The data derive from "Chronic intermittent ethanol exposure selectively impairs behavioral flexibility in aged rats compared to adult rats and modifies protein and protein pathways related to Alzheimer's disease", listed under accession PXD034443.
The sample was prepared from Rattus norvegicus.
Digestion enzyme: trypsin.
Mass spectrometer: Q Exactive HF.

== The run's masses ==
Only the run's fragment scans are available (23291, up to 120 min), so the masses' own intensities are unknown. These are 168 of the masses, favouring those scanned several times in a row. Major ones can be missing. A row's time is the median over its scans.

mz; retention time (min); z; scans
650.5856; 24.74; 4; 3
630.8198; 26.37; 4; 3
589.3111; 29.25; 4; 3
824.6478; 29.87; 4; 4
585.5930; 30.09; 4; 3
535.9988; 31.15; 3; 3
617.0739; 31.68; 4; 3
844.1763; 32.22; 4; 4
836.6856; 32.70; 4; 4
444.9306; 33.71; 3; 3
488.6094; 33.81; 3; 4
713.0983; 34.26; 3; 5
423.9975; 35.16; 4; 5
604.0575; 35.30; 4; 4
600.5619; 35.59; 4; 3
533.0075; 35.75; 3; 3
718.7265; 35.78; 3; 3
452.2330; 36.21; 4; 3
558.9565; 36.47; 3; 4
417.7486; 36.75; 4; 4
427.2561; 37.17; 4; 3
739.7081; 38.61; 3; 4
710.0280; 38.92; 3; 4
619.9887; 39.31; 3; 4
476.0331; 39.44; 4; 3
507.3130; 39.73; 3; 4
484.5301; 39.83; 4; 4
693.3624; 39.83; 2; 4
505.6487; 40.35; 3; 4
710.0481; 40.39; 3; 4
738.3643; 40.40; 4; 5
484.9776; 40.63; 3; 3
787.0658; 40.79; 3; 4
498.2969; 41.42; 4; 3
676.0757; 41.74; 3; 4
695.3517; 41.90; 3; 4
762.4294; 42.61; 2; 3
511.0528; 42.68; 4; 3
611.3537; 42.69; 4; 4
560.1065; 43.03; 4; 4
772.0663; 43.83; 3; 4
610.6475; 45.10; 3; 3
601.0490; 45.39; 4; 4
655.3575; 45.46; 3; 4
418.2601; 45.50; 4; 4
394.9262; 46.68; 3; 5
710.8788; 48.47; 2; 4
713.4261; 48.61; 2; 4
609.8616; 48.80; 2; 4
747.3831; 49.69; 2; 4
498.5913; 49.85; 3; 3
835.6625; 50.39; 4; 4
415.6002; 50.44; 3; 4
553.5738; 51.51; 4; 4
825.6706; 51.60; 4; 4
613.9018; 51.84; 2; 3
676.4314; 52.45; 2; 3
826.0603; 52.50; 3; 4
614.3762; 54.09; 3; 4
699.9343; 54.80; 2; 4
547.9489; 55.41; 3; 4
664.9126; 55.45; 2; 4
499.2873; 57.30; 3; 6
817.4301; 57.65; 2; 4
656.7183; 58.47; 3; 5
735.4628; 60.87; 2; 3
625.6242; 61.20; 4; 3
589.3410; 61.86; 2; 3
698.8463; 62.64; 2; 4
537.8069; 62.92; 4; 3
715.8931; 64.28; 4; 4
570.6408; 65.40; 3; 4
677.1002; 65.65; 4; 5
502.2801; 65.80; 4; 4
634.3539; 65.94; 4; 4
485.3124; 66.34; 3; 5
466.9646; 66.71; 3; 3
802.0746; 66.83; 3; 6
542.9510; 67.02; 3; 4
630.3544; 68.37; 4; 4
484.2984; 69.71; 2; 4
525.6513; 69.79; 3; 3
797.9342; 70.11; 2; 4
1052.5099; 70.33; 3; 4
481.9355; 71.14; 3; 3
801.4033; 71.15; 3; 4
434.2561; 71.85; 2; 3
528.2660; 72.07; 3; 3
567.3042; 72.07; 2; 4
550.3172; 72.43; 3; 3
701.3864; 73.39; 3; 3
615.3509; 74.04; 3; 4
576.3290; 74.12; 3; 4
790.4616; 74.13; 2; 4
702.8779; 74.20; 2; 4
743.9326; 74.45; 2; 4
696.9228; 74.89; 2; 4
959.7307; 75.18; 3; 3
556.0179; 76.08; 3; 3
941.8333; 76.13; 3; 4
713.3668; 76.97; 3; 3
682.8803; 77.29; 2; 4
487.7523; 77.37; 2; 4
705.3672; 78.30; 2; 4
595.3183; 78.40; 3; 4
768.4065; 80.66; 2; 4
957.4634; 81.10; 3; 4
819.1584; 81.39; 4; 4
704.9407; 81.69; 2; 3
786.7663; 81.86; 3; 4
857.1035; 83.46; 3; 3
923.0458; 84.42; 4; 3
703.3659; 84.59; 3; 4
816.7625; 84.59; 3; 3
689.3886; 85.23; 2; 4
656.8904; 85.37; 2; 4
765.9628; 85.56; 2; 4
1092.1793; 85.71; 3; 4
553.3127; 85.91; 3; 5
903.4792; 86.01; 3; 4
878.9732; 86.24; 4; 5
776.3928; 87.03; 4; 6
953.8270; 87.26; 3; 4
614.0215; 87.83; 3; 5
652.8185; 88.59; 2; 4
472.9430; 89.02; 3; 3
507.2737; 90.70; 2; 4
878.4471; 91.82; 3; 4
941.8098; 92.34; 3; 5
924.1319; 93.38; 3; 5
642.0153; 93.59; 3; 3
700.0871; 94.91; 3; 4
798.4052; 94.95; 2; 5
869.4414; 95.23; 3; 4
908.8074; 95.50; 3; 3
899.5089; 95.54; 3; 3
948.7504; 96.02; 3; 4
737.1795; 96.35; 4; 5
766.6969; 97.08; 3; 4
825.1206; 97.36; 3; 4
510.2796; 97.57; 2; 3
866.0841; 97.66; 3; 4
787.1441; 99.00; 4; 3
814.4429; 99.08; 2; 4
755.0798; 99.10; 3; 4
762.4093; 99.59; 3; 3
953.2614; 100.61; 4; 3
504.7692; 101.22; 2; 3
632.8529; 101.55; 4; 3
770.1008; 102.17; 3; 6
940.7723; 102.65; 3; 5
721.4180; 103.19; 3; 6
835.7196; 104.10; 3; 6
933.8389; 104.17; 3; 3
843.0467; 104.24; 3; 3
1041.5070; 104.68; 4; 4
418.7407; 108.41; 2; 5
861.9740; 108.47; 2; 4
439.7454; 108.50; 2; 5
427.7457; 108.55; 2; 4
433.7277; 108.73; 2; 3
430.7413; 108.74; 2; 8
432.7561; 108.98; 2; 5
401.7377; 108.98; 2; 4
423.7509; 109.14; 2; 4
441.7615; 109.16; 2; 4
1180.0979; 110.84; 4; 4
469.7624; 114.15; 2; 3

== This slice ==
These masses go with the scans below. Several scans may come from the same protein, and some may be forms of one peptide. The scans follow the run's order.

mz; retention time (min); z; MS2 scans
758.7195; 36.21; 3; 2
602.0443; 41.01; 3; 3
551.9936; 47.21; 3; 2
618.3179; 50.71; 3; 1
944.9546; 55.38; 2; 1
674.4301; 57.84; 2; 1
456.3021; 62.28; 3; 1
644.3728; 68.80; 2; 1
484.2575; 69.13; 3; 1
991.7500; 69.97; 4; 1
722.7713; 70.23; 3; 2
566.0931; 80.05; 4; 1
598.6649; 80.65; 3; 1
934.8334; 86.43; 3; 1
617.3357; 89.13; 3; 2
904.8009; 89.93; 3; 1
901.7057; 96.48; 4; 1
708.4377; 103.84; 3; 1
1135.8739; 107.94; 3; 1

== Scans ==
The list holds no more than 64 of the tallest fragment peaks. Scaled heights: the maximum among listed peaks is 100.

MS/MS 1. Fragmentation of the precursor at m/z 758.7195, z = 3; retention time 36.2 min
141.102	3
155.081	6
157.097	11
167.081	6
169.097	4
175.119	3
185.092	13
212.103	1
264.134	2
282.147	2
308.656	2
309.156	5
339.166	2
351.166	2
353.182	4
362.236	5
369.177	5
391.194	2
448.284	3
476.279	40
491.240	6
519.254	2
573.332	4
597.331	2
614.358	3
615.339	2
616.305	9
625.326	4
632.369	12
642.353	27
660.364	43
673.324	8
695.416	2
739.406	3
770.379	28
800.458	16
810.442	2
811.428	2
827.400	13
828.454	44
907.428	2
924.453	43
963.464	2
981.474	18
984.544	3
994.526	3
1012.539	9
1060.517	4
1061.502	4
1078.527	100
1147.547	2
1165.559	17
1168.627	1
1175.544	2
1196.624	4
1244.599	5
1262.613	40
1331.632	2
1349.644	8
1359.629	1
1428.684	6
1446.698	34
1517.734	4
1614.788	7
Matched peaks: 1078.53: y12 | 828.45: b6 | 924.45: y10 | 660.36: b4 | 476.28: b2 | 1262.61: y14 | 1446.70: y16 | 770.38: y8 | 642.35: b4-H2O | 981.47: y11 | 1165.56: y13 | 800.46: a6 | 185.09: int. PS | 827.40: y9 | 632.37: a4 | 157.10: int. PS-CO | 1012.54: b8 | 616.31: y6 | 673.32: y7 | 1349.64: y15 | 1614.79: y18 | 491.24: y11++ | 155.08: int. PG | 167.08: int. PS-H2O | 1428.68: y16-H2O | 309.16: int. PGPG | 369.18: int. PSPS | 1244.60: y14-H2O | 362.24: b1 | 169.10: int. PA | 573.33: b3 | 1060.52: y12-H2O | 1517.73: y17 | 353.18: int. PSPA | 1196.62: b10 | 1061.50: y12-NH3 | 141.10: int. PA-CO | 739.41: b5-H2O | 175.12: y1 | 984.54: a8 | 448.28: a2 | 994.53: b8-H2O | 1147.55: y13-H2O | 339.17: int. PSPG | 264.13: int. PSP-H2O | 391.19: y3 | 519.25: y5 | 810.44: b6-H2O | 811.43: b6-NH3 | 282.15: int. PSP | 1331.63: y15-H2O | 907.43: y10-NH3 | 308.66: y6++ | 963.46: y11-H2O | 212.10: int. NP | 1168.63: a10
ID: (+304.21)-GNPSPAPSPSPGPGPGPGASER (99%)
Source protein: Solute carrier family 7 (Cationic amino acid transporter, y+ system), member 10, isoform CRA_a (Slc7a10, A6JAA4)

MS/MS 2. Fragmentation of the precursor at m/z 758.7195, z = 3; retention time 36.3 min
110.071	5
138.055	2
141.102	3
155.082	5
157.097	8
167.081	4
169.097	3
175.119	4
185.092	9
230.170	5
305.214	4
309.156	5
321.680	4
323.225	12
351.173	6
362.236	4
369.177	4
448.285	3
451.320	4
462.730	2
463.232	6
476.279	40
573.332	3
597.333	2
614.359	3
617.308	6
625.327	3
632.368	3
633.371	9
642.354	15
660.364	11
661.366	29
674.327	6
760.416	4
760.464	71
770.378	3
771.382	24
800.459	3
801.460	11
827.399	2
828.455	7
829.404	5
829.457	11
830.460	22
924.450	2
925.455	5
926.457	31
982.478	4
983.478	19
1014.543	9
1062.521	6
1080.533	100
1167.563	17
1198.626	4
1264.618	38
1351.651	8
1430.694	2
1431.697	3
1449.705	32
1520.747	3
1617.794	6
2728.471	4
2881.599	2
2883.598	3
The same precursor as scan 1 and at about the same time. Shared peaks include that scan's b2, b3, b4, b6, y1, y8, y9 and y10.
Matched peaks: 476.28: b2 | 642.35: b4-H2O | 660.36: b4 | 828.46: b6 | 362.24: b1 | 305.21: tag ion | 175.12: y1 | 573.33: b3 | 448.29: a2 | 770.38: y8 | 800.46: a6 | 632.37: a4 | 827.40: y9 | 462.73: y10++ | 924.45: y10
ID: (+304.21)-GNPSPAPSPSPGPGPGPGASER (90%)
Source protein: Solute carrier family 7 (Cationic amino acid transporter, y+ system), member 10, isoform CRA_a (Slc7a10, A6JAA4)

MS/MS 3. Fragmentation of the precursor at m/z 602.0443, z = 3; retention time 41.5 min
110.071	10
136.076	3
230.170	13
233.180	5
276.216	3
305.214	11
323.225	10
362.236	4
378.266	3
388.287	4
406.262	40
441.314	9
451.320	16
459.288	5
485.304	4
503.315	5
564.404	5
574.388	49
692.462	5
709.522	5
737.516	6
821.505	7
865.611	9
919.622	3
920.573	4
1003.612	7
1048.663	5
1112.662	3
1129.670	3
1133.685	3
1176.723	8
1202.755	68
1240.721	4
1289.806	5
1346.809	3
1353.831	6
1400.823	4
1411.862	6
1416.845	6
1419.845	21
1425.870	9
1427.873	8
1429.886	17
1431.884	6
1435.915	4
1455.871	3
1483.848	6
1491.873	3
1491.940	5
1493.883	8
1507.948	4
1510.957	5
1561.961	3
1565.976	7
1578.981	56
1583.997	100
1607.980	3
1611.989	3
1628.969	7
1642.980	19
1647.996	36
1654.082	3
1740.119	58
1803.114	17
Matched peaks: 451.32: y1 | 305.21: tag ion | 1176.72: b5-CH4SO | 1003.61: y6-CH4SO | 821.51: y4 | 737.52: b1 | 692.46: y3 | 564.40: y2 | 1048.66: b4-CH4SO | 709.52: a1 | 1289.81: b6-CH4SO | 1240.72: b5 | 920.57: y5 | 1112.66: b4 | 919.62: b3-CH4SO
ID: (+304.21)-K(+304.21)M(+15.99)VEQLK(+304.21) (90%)
Source protein: Guanine nucleotide-binding protein subunit gamma (Gng3, A6HZV1)

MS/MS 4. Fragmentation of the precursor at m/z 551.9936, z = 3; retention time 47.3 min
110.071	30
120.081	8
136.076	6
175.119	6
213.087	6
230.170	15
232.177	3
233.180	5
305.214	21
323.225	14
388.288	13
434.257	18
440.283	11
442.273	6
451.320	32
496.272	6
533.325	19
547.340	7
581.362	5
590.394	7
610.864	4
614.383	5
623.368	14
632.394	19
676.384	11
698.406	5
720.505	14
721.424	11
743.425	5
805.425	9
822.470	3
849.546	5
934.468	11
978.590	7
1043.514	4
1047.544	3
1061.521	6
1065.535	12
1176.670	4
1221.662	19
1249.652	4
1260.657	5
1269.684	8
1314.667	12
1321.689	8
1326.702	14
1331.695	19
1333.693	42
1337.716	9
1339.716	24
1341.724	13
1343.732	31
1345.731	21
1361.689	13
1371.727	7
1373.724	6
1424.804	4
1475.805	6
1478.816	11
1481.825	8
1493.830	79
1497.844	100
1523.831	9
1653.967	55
Matched peaks: 1653.97: precursor | 451.32: y1 | 305.21: tag ion | 434.26: b1 | 720.51: y3 | 934.47: b5 | 676.38: b3 | 805.43: b4 | 547.34: b2 | 978.59: y5 | 590.39: y2-NH3 | 849.55: y4 | 610.86: y7++ | 1047.54: b6
ID: (+304.21)-ELEEELRK(+304.21) (80%) / (+304.21)-ELEEELK(+304.21)R (10%)
Different peptides fit this precursor.
Source protein: C-Jun-amino-terminal kinase-interacting protein 4 (Spag9, A0A0G2K6E8), if the peptide is right

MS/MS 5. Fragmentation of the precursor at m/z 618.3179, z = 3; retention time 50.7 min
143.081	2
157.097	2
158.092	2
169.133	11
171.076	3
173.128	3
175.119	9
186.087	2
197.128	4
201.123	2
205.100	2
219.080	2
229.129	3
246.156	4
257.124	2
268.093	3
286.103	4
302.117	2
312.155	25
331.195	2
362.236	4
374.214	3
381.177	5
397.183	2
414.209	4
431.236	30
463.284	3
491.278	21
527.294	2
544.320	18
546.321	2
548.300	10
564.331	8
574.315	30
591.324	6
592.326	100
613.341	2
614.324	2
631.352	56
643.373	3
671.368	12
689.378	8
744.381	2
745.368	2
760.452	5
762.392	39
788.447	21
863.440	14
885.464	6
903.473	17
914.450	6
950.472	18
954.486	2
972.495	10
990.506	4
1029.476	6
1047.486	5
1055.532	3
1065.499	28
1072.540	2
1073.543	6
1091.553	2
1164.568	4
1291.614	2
Matched peaks: 592.33: b3 | 631.35: y6 | 762.39: y7 | 574.32: b3-H2O | 431.24: y4 | 1065.50: y10 | 312.16: int. PVN(+0.98) | 491.28: b2 | 788.45: b5 | 950.47: y9 | 544.32: y5 | 903.47: b6 | 863.44: y8 | 671.37: b4-H2O | 169.13: int. PV-CO | 972.50: b7-H2O | 175.12: y1 | 689.38: b4 | 564.33: a3 | 1073.54: b8-H2O | 885.46: b6-H2O | 760.45: a5 | 1047.49: y10-H2O | 362.24: b1 | 197.13: int. PV | 1164.57: y11 | 414.21: y4-NH3 | 990.51: b7 | 246.16: y2 | 229.13: y2-NH3 | 374.21: y3 | 463.28: a2 | 173.13: int. SI-CO | 186.09: int. GQ | 1291.61: b10-H2O | 614.32: y6-NH3 | 158.09: y1-NH3 | 1091.55: b8 | 257.12: int. GQA | 613.34: y6-H2O | 219.08: int. MS | 744.38: y7-H2O | 201.12: int. SI | 527.29: y5-NH3 | 745.37: y7-NH3
ID: (+304.21)-GETPVN(+0.98)STMSIGQAR (99%)
Source protein: Guanine nucleotide-binding protein subunit gamma (Gng3, A6HZV1)

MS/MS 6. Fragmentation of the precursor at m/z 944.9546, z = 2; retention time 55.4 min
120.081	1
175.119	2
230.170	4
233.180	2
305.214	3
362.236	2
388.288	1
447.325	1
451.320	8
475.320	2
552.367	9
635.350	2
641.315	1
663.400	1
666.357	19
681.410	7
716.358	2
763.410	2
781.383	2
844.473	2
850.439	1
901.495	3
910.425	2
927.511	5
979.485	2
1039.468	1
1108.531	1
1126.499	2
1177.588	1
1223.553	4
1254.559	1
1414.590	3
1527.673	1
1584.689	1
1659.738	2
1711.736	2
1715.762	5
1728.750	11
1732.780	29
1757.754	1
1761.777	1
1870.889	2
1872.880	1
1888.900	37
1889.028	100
Matched peaks: 1888.90: precursor | 666.36: y6 | 1223.55: b8 | 1414.59: y12 | 305.21: tag ion | 475.32: b2 | 781.38: y7 | 175.12: y1 | 362.24: b1 | 1126.50: y10 | 910.43: y8 | 763.41: b4 | 635.35: b3 | 979.49: b6 | 850.44: b5 | 1254.56: y11 | 120.08: immonium F | 1527.67: y13 | 447.33: a2 | 1108.53: b7 | 1039.47: y9
ID: (+304.21)-GIC(+57.02)QSEEN(+0.98)GSFLSR (99%)
Source protein: DENN domain containing 10 (Dennd10, A0ABK0LUV8)

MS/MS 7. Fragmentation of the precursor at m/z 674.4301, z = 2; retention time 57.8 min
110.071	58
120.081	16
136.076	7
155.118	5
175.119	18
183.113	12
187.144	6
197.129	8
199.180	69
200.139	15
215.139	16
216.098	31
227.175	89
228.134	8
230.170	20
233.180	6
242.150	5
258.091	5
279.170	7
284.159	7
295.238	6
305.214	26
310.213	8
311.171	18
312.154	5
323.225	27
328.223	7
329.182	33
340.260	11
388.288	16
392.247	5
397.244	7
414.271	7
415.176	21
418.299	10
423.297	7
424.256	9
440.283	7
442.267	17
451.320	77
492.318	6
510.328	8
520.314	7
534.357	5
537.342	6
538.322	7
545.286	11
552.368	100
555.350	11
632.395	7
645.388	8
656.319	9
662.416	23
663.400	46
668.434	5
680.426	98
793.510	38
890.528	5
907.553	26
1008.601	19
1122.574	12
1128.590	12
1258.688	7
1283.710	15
Matched peaks: 552.37: y2 | 680.43: y3 | 227.18: b2 | 451.32: y1 | 199.18: a2 | 663.40: y3-NH3 | 793.51: y4 | 329.18: int. LTN | 216.10: int. TN | 907.55: y5 | 305.21: tag ion | 662.42: y3-H2O | 1008.60: y6 | 311.17: int. LTN-H2O | 442.27: int. LLTN | 215.14: int. LT | 200.14: int. NI-CO | 555.35: b5 | 340.26: b3 | 228.13: int. NI | 310.21: int. LLT-H2O | 197.13: int. LT-H2O | 328.22: int. LLT | 538.32: b5-NH3 | 423.30: b4-H2O | 537.34: b5-H2O | 187.14: int. LT-CO | 890.53: y5-NH3 | 668.43: b6 | 242.15: int. IQ | 534.36: y2-H2O
ID: ILLTNIQTK(+304.21) (99%)
Source protein: Bifunctional coenzyme A synthase (Coasy, Q5XIA5)

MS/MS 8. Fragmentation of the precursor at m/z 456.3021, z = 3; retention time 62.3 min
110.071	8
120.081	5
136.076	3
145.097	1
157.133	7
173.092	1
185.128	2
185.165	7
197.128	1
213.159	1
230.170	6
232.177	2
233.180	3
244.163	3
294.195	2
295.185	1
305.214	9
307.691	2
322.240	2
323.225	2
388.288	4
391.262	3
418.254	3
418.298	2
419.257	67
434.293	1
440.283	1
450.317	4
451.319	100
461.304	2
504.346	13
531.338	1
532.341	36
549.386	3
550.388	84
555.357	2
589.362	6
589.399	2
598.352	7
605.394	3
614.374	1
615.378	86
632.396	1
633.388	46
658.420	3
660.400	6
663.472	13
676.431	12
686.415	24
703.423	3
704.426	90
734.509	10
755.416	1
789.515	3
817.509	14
Matched peaks: 451.32: y1 | 704.43: b4 | 615.38: b3-H2O | 550.39: y2 | 419.26: b1 | 633.39: b3 | 532.34: b2 | 686.42: b4-H2O | 817.51: b5 | 663.47: y3 | 504.35: a2 | 676.43: a4 | 734.51: y4 | 305.21: tag ion | 185.17: int. IV-CO | 157.13: int. AI-CO | 605.39: a3 | 789.52: a5 | 391.26: a1 | 185.13: int. AI | 173.09: int. TA | 213.16: int. IV | 145.10: int. TA-CO | 434.29: y1-NH3
ID: (+304.21)-NITAIVK(+304.21) (99%)
Source protein: Protein FAM81A (Fam81a, D4A7T8)

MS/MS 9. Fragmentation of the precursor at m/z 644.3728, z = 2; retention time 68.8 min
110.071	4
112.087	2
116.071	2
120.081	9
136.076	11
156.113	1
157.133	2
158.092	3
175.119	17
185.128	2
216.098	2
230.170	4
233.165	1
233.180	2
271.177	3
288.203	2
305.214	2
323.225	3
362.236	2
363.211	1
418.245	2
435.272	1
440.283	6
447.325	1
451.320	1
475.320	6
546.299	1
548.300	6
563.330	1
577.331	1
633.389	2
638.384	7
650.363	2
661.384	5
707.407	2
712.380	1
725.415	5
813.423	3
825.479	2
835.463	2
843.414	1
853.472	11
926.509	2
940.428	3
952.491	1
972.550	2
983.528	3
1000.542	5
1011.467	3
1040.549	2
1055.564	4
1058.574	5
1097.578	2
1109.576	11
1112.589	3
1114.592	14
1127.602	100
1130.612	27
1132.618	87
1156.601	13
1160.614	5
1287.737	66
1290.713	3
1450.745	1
Matched peaks: 1287.74: precursor | 175.12: y1 | 136.08: immonium Y | 853.47: b5 | 120.08: immonium F | 638.38: b3 | 475.32: b2 | 1000.54: b6 | 725.42: b4 | 813.42: y6 | 271.18: y2-NH3 | 158.09: y1-NH3 | 926.51: y7 | 362.24: b1 | 972.55: a6 | 418.25: y3-NH3 | 835.46: b5-H2O | 288.20: y2 | 825.48: a5 | 707.41: b4-H2O | 650.36: y5 | 305.21: tag ion | 112.09: immonium R-NH3 | 546.30: y4-NH3 | 435.27: y3 | 563.33: y4 | 447.33: a2
ID: (+304.21)-GLYSQFLR (99%)
Source protein: TBC1 domain family, member 13 (Tbc1d13, A0ABK0LAM5)

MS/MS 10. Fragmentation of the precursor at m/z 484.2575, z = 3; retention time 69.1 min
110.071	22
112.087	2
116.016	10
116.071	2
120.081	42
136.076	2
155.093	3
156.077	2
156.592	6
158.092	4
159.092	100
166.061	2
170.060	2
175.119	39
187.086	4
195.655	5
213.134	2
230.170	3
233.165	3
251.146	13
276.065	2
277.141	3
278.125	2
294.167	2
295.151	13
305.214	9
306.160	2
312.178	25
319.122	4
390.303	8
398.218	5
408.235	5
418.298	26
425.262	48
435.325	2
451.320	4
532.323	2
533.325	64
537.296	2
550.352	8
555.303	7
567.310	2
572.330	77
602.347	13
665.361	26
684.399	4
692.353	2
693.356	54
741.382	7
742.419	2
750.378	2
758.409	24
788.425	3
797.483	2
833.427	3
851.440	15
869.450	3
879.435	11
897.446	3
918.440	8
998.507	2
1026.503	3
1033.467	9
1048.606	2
Matched peaks: 159.09: immonium W | 572.33: y4 | 533.33: b2 | 693.36: b3 | 425.26: y3 | 120.08: immonium F | 175.12: y1 | 665.36: a3 | 418.30: b1 | 312.18: y2 | 758.41: y5 | 110.07: immonium H | 851.44: a4 | 295.15: y2-NH3 | 879.44: b4 | 1033.47: y7 | 305.21: tag ion | 390.30: a1 | 918.44: y6 | 555.30: y4-NH3 | 741.38: y5-NH3 | 156.59: y2++ | 398.22: int. FLH | 408.24: y3-NH3 | 158.09: y1-NH3 | 1026.50: b5 | 294.17: y2-H2O | 213.13: y3++ | 112.09: immonium R-NH3 | 276.07: int. DC(+57.02) | 998.51: a5
ID: (+304.21)-IDC(+57.02)WFLHR (99%)
Source protein: Multifunctional protein CAD (Cad, A0A8I5ZMM2)

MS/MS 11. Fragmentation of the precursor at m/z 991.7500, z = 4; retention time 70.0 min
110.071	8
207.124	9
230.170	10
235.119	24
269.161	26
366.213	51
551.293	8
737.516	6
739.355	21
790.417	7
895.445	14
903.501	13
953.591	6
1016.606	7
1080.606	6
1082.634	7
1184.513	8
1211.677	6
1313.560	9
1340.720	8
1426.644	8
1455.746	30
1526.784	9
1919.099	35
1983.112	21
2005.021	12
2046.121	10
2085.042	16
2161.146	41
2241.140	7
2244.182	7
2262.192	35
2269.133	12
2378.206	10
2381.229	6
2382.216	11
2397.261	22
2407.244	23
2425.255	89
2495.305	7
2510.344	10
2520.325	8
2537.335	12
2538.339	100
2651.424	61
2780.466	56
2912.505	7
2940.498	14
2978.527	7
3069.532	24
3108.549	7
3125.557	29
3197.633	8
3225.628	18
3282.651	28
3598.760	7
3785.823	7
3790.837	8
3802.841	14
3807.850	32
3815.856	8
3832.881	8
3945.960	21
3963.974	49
Matched peaks: 2538.34: b14 | 2425.26: b13 | 2651.42: b15 | 2780.47: b16 | 366.21: y3 | 3963.97: precursor | 2161.15: b11 | 2262.19: b12 | 1455.75: b7 | 3282.65: b21 | 269.16: y2 | 235.12: int. PH | 3069.53: b18 | 2407.24: b13-H2O | 2397.26: a13 | 739.36: y7 | 3225.63: b20 | 2940.50: b17 | 895.45: y9 | 2046.12: b10 | 2510.34: a14 | 207.12: int. PH-CO | 1526.78: b8 | 1313.56: y12 | 110.07: immonium H | 1340.72: b6 | 1184.51: y11 | 2520.33: b14-H2O | 3197.63: a20 | 3832.88: b26 | 3815.86: b26-NH3 | 551.29: y5 | 1426.64: y13 | 3598.76: b24 | 2912.51: a17 | 1082.63: b4 | 2244.18: b12-H2O | 3108.55: b19-H2O | 1211.68: b5 | 953.59: b3 | 737.52: b1
ID: (+304.21)-K(+304.21)SEEEEDASK(+304.21)DTYIIEC(+57.02)EGVGMANPHL (99%)
Source protein: RNA 3'-terminal phosphate cyclase (Rtca, A0A8I6AF49)

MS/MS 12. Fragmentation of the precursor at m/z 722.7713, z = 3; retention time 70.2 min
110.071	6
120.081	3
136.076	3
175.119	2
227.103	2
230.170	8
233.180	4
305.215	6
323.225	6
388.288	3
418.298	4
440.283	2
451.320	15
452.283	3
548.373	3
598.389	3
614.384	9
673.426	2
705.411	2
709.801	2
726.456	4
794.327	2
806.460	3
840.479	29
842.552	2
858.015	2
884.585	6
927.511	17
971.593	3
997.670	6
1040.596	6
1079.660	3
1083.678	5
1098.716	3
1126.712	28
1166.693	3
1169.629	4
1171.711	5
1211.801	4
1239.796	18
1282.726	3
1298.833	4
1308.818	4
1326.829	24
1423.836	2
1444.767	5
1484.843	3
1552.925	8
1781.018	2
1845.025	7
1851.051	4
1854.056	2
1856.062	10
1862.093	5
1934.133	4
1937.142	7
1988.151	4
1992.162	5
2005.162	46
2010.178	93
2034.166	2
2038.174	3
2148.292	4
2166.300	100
Matched peaks: 2166.30: precursor | 840.48: y4 | 1126.71: b4 | 1326.83: b6 | 1239.80: b5 | 927.51: y5 | 451.32: y1 | 614.38: y2 | 1552.93: b8 | 305.22: tag ion | 997.67: b3 | 884.59: b2 | 1040.60: y6 | 1308.82: b6-H2O | 1169.63: y7 | 1298.83: a6 | 1211.80: a5 | 120.08: immonium F | 452.28: b1 | 1098.72: a4 | 136.08: immonium Y | 1282.73: y8 | 858.02: y9++
ID: (+304.21)-FK(+304.21)IEISPEYK(+304.21) (99%)
Source protein: Vascular cell adhesion protein 1 (Vcam1, P29534)

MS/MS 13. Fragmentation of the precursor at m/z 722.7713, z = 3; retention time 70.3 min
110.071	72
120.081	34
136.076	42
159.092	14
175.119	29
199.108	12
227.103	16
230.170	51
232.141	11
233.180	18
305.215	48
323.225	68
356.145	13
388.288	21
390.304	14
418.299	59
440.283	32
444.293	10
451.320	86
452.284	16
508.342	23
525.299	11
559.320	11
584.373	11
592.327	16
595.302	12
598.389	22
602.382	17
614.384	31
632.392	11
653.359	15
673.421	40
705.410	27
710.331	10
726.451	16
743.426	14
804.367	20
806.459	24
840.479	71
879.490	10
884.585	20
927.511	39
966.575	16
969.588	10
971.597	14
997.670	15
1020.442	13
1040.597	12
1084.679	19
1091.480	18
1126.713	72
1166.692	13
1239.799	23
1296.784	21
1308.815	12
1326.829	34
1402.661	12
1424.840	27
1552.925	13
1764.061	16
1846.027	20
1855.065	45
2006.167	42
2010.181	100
Same precursor as scan 12 and at about the same time. The peaks in common include that scan's b5, b6, b8, y1, y2, y4, y5 and y6.
Matched peaks: 451.32: y1 | 1126.71: b4 | 840.48: y4 | 305.22: tag ion | 136.08: immonium Y | 927.51: y5 | 120.08: immonium F | 1326.83: b6 | 614.38: y2 | 1239.80: b5 | 884.59: b2 | 452.28: b1 | 997.67: b3 | 743.43: y3 | 1552.93: b8 | 1308.82: b6-H2O | 1040.60: y6
ID: (+304.21)-FK(+304.21)IEISPEYK(+304.21) (99%)
Source protein: Vascular cell adhesion protein 1 (Vcam1, P29534)

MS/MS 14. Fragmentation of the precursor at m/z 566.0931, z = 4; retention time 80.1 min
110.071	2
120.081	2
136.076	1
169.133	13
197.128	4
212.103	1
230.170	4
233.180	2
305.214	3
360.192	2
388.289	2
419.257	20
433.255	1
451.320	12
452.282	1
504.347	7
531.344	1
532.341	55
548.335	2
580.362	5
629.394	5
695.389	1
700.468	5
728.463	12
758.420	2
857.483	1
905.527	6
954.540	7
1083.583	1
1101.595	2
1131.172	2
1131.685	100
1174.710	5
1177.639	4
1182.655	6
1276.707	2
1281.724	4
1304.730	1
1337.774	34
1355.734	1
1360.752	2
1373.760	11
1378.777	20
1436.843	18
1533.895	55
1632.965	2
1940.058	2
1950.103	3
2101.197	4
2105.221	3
Matched peaks: 532.34: b2 | 1533.90: y10 | 1337.77: y8 | 419.26: b1 | 1436.84: y9 | 169.13: int. PV-CO | 728.46: b4 | 451.32: y1 | 504.35: a2 | 905.53: y5 | 629.39: b3 | 700.47: a4 | 1174.71: y7 | 580.36: y2 | 197.13: int. PV | 305.21: tag ion | 360.19: int. PVY | 1131.17: precursor++ | 1632.97: y11 | 136.08: immonium Y | 695.39: y3 | 433.26: int. YLR
ID: (+304.21)-NLPVPVYLRPLDEK(+304.21) (99%)
Source protein: C-Jun-amino-terminal kinase-interacting protein 4 (Spag9, A0A0G2K6E8)

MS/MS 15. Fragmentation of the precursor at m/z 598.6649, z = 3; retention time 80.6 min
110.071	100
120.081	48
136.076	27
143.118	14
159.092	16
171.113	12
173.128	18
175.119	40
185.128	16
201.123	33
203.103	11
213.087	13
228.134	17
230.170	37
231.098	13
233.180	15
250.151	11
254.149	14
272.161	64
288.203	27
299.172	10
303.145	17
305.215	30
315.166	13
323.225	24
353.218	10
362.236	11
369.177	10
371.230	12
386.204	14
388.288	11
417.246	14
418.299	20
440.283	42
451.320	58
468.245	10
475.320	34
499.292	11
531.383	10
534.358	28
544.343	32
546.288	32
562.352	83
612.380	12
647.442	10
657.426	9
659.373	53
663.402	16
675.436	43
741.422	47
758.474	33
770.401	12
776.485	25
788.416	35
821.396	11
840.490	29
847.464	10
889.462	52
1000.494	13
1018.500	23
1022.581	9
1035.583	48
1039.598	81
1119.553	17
Matched peaks: 562.35: b3 | 659.37: y5 | 889.46: y7 | 675.44: b4 | 175.12: y1 | 788.42: y6 | 475.32: b2 | 758.47: b5-H2O | 546.29: y4 | 544.34: b3-H2O | 305.22: tag ion | 534.36: a3 | 288.20: y2 | 776.49: b5 | 1018.50: y8 | 1119.55: y9 | 417.25: y3 | 1000.49: y8-H2O | 770.40: y6-H2O | 362.24: b1 | 647.44: a4 | 657.43: b4-H2O
ID: (+304.21)-GLSLTETELEELR (99%)
Source protein: Coiled-coil domain containing 136 (Ccdc136, D4AAR7)

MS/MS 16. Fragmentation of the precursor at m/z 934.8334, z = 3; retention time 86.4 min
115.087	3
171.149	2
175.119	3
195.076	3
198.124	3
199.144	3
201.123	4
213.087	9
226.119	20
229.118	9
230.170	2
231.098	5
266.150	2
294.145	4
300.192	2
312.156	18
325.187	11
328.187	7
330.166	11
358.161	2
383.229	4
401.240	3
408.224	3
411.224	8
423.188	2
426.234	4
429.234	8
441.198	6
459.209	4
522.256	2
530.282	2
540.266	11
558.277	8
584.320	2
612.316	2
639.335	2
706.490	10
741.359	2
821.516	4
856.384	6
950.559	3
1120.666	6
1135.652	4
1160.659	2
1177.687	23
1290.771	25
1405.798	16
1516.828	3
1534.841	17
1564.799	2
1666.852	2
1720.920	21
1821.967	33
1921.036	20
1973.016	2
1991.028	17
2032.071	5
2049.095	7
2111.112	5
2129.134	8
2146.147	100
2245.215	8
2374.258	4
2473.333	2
Matched peaks: 2146.15: y16 | 1821.97: y13 | 1290.77: y9 | 1177.69: y8 | 1720.92: y12 | 226.12: int. PQ | 1921.04: y14 | 312.16: b3-H2O | 1534.84: y11 | 1405.80: y10 | 325.19: int. VPQ | 330.17: b3 | 540.27: b5-H2O | 706.49: y3 | 229.12: int. VE | 213.09: b2-H2O | 411.22: b4-H2O | 2245.22: y17 | 429.23: b4 | 558.28: b5 | 2129.13: y16-NH3 | 2049.10: y15 | 328.19: int. VVE | 1120.67: y7 | 2032.07: y15-NH3 | 231.10: b2 | 426.23: int. PQVT | 821.52: y4 | 201.12: int. TV | 2374.26: y18 | 175.12: y1 | 199.14: int. VV | 198.12: int. PQ-CO | 401.24: a4 | 950.56: y5 | 1516.83: y11-H2O | 530.28: a5 | 171.15: int. VV-CO | 639.34: b6-H2O | 358.16: int. EDI | 741.36: int. PQVTWE | 1160.66: y8-NH3 | 2473.33: y19 | 612.32: int. PQVTW | 300.19: int. TVV
ID: ETVVEVPQVTWEDIGGLEDVK(+304.21)R (99%)
Source protein: Transitional endoplasmic reticulum ATPase (Vcp, P46462)

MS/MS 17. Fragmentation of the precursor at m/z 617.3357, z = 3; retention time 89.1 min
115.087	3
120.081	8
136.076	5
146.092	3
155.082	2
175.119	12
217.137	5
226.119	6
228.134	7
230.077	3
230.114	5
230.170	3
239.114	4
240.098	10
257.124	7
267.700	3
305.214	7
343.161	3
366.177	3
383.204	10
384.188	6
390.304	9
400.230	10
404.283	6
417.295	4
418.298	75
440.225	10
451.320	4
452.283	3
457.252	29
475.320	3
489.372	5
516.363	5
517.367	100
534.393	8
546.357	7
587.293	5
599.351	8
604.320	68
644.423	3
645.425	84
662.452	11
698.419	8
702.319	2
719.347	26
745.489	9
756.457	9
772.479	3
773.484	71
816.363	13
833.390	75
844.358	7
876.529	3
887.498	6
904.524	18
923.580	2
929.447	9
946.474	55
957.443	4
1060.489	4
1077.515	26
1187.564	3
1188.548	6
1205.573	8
Matched peaks: 517.37: b2 | 645.43: b3 | 833.39: y7 | 418.30: b1 | 773.48: b4 | 604.32: y5 | 946.47: y8 | 457.25: y4 | 1077.52: y9 | 719.35: y6 | 904.52: b5 | 816.36: y7-NH3 | 175.12: y1 | 383.20: y3-NH3 | 400.23: y3 | 440.23: y4-NH3 | 756.46: b4-NH3 | 929.45: y8-NH3 | 390.30: a1 | 745.49: a4 | 1205.57: y10 | 120.08: immonium F | 228.13: int. VQ | 305.21: tag ion | 257.12: int. QQ | 1188.55: y10-NH3 | 887.50: b5-NH3 | 226.12: int. PQ | 587.29: y5-NH3 | 489.37: a2 | 1060.49: y9-NH3 | 876.53: a5 | 230.08: int. ND | 343.16: int. LND | 1187.56: y10-H2O | 702.32: y6-NH3 | 155.08: int. GP
ID: (+304.21)-LVQQMLNDFGPQR (99%)
Source protein: Uroporphyrinogen decarboxylase (Urod, P32362)

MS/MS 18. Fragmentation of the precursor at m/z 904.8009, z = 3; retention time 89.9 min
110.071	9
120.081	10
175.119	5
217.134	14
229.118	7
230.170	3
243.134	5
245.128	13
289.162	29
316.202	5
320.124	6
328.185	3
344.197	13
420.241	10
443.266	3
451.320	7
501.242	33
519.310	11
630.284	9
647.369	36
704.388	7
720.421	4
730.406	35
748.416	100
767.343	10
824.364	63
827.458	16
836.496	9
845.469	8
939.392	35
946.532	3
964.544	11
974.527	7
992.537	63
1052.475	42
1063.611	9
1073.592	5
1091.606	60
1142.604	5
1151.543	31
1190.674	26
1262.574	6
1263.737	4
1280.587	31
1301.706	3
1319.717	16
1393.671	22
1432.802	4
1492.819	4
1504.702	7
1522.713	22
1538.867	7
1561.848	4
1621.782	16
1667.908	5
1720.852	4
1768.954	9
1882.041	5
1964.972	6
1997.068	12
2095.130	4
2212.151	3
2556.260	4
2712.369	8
Matched peaks: 748.42: b4 | 824.36: y8 | 992.54: b6 | 1091.61: b7 | 1052.48: y10 | 647.37: b3 | 730.41: b4-H2O | 939.39: y9 | 501.24: y5 | 1280.59: y12 | 1151.54: y11 | 289.16: y3 | 1190.67: b8 | 1522.71: y14 | 1393.67: y13 | 1319.72: b9 | 827.46: b5-H2O | 1621.78: y15 | 217.13: int. PF-CO | 245.13: int. PF | 344.20: int. PFV | 519.31: b2 | 964.54: a6 | 120.08: immonium F | 767.34: y7 | 420.24: b1 | 110.07: immonium H | 630.28: y6 | 1063.61: a7 | 2712.37: precursor | 845.47: b5 | 229.12: int. VE | 1504.70: y14-H2O | 974.53: b6-H2O | 1262.57: y12-H2O | 1964.97: y18 | 1073.59: b7-H2O | 243.13: int. EL | 175.12: y1 | 1561.85: b11 | 1720.85: y16 | 720.42: a4 | 1432.80: b10 | 328.19: int. VVE | 1301.71: b9-H2O | 2212.15: b17 | 443.27: int. PFVV
ID: (+304.21)-DVQTPFVVELEVLDGHEPDGGR (99%)
Source protein: Acyl-coenzyme A thioesterase 1 (Acot1, O88267)

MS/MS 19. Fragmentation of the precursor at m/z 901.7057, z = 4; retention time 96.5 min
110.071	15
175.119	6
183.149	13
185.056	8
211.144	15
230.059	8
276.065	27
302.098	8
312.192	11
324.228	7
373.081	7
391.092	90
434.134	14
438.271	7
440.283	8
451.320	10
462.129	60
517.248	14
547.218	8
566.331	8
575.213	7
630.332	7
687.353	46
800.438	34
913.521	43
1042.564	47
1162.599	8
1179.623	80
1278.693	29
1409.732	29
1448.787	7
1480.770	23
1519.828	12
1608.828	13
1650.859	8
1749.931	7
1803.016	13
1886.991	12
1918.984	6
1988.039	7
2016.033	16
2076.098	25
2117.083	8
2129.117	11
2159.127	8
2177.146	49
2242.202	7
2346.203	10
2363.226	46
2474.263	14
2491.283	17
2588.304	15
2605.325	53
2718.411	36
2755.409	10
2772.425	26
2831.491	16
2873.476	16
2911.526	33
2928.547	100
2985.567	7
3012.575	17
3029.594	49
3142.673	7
Matched peaks: 1179.62: y10 | 1042.56: y9 | 687.35: y6 | 913.52: y8 | 800.44: y7 | 1278.69: y11 | 1409.73: y12 | 1480.77: y13 | 110.07: immonium H | 517.25: y4 | 1608.83: y14 | 312.19: int. ITP | 302.10: int. DDA | 566.33: int. PLLNQ | 1162.60: y10-NH3 | 438.27: int. PLLN | 630.33: y5 | 324.23: int. PLL | 175.12: y1
ID: (+304.21)-C(+57.02)DDAITPLLNQWTYQAMVHELLGINNNR (90%)
Source protein: Vacuolar protein sorting-associated protein 45 (Vps45, O08700)

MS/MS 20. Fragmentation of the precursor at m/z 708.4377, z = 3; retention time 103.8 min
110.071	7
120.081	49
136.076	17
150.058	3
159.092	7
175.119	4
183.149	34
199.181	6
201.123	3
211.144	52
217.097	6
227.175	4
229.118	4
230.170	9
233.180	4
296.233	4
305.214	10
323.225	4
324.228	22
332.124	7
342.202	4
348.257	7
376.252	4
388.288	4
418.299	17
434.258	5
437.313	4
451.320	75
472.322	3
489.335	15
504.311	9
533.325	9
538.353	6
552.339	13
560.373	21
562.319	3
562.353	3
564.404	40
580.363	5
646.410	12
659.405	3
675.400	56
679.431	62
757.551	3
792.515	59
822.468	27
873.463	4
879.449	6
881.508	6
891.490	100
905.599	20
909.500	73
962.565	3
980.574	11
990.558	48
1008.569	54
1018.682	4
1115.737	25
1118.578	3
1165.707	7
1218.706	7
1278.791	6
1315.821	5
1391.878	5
Matched peaks: 891.49: b6-H2O | 451.32: y1 | 909.50: b6 | 679.43: y3 | 792.52: y4 | 675.40: b4 | 1008.57: b7 | 211.14: int. PL | 120.08: immonium F | 990.56: b7-H2O | 564.40: y2 | 183.15: int. PL-CO | 822.47: b5 | 1115.74: y7 | 324.23: int. PLI | 560.37: b3 | 905.60: y5 | 418.30: b1 | 489.34: b2 | 552.34: int. PLIID | 980.57: a7 | 305.21: tag ion | 1218.71: b9 | 199.18: int. LI-CO | 881.51: a6 | 1018.68: y6 | 229.12: int. ID | 342.20: int. IID | 437.31: int. PLII | 227.18: int. LI | 201.12: int. ID-CO
ID: (+304.21)-LAADFSVPLIIDIK(+304.21) (99%)
Source protein: Multifunctional protein CAD (Cad, A0A8I5ZMM2)

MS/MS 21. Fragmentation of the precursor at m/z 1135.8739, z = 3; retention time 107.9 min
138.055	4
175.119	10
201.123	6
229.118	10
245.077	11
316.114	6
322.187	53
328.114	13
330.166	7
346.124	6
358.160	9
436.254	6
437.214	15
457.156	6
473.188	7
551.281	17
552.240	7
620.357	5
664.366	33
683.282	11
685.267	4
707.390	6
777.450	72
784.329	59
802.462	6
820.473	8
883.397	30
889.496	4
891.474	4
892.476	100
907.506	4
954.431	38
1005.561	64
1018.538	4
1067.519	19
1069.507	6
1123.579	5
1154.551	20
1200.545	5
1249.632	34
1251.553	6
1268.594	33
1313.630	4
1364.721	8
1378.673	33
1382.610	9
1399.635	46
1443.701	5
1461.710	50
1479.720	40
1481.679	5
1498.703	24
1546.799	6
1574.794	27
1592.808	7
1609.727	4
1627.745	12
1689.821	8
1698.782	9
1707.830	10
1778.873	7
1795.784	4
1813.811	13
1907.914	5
Matched peaks: 892.48: b5 | 777.45: b4 | 1005.56: b6 | 784.33: y6 | 322.19: y2 | 1461.71: b10-H2O | 1399.64: y12 | 1479.72: b10 | 954.43: y8 | 1249.63: b8 | 1268.59: y11 | 664.37: b3 | 1378.67: b9 | 883.40: y7 | 1574.79: b11-H2O | 1498.70: y13 | 1154.55: y10 | 1067.52: y9 | 551.28: b2 | 437.21: y3 | 328.11: int. DET-H2O | 1813.81: y16 | 1627.75: y14 | 683.28: y5 | 245.08: int. ED | 229.12: int. DL | 175.12: y1 | 1707.83: b12 | 358.16: int. DLE | 1382.61: y12-NH3 | 1698.78: y15 | 1689.82: b12-H2O | 473.19: int. DLED | 330.17: int. TID | 552.24: y4 | 1778.87: b13 | 1592.81: b11 | 436.25: b1 | 316.11: int. DAE | 201.12: int. SL | 346.12: int. DET | 1907.91: b14 | 1481.68: y13-NH3 | 1795.78: y16-H2O | 1609.73: y14-H2O
ID: (+304.21)-MDLIDLEDETIDAEVMNSLAVTMDDFR (99%)
Source protein: Transitional endoplasmic reticulum ATPase (Vcp, P46462)

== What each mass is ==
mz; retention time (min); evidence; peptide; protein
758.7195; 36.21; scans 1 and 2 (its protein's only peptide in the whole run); (+304.21)-GNPSPAPSPSPGPGPGPGASER; Slc7a10 (rests on one peptide)
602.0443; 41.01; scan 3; (+304.21)-K(+304.21)M(+15.99)VEQLK(+304.21); Gng3
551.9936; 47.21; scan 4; (+304.21)-ELEEELRK(+304.21) (uncertain); Spag9, if the peptide is right
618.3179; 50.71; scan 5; (+304.21)-GETPVN(+0.98)STMSIGQAR; Gng3
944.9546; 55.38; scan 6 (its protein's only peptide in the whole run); (+304.21)-GIC(+57.02)QSEEN(+0.98)GSFLSR; Dennd10 (rests on one peptide)
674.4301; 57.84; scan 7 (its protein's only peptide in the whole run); ILLTNIQTK(+304.21); Coasy (rests on one peptide)
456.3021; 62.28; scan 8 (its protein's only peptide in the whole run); (+304.21)-NITAIVK(+304.21); Fam81a (rests on one peptide)
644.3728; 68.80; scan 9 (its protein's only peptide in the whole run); (+304.21)-GLYSQFLR; Tbc1d13 (rests on one peptide)
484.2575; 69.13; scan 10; (+304.21)-IDC(+57.02)WFLHR; Cad
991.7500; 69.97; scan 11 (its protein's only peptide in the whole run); (+304.21)-K(+304.21)SEEEEDASK(+304.21)DTYIIEC(+57.02)EGVGMANPHL; Rtca (rests on one peptide)
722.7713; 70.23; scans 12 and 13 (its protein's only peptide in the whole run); (+304.21)-FK(+304.21)IEISPEYK(+304.21); Vcam1 (rests on one peptide)
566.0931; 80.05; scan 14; (+304.21)-NLPVPVYLRPLDEK(+304.21); Spag9
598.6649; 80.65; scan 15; (+304.21)-GLSLTETELEELR; Ccdc136
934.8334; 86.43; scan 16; ETVVEVPQVTWEDIGGLEDVK(+304.21)R; Vcp
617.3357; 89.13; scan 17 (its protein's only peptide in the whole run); (+304.21)-LVQQMLNDFGPQR; Urod (rests on one peptide)
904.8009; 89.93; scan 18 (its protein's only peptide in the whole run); (+304.21)-DVQTPFVVELEVLDGHEPDGGR; Acot1 (rests on one peptide)
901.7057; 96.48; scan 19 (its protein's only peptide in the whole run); (+304.21)-C(+57.02)DDAITPLLNQWTYQAMVHELLGINNNR; Vps45 (rests on one peptide)
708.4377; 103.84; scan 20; (+304.21)-LAADFSVPLIIDIK(+304.21); Cad
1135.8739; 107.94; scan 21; (+304.21)-MDLIDLEDETIDAEVMNSLAVTMDDFR; Vcp

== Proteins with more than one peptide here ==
- Scans 3 and 5: 2 peptides of Guanine nucleotide-binding protein subunit gamma (Gng3, A6HZV1). These scans cover residues 3-24 of its 75 residues.
- Scans 10 and 20: 2 peptides of Multifunctional protein CAD (Cad, A0A8I5ZMM2). These scans cover residues 911-918 and 1497-1510 of its 2321 residues.
- Scans 16 and 21: 2 peptides of Transitional endoplasmic reticulum ATPase (Vcp, P46462). These scans cover residues 427-453 and 466-487 of its 806 residues.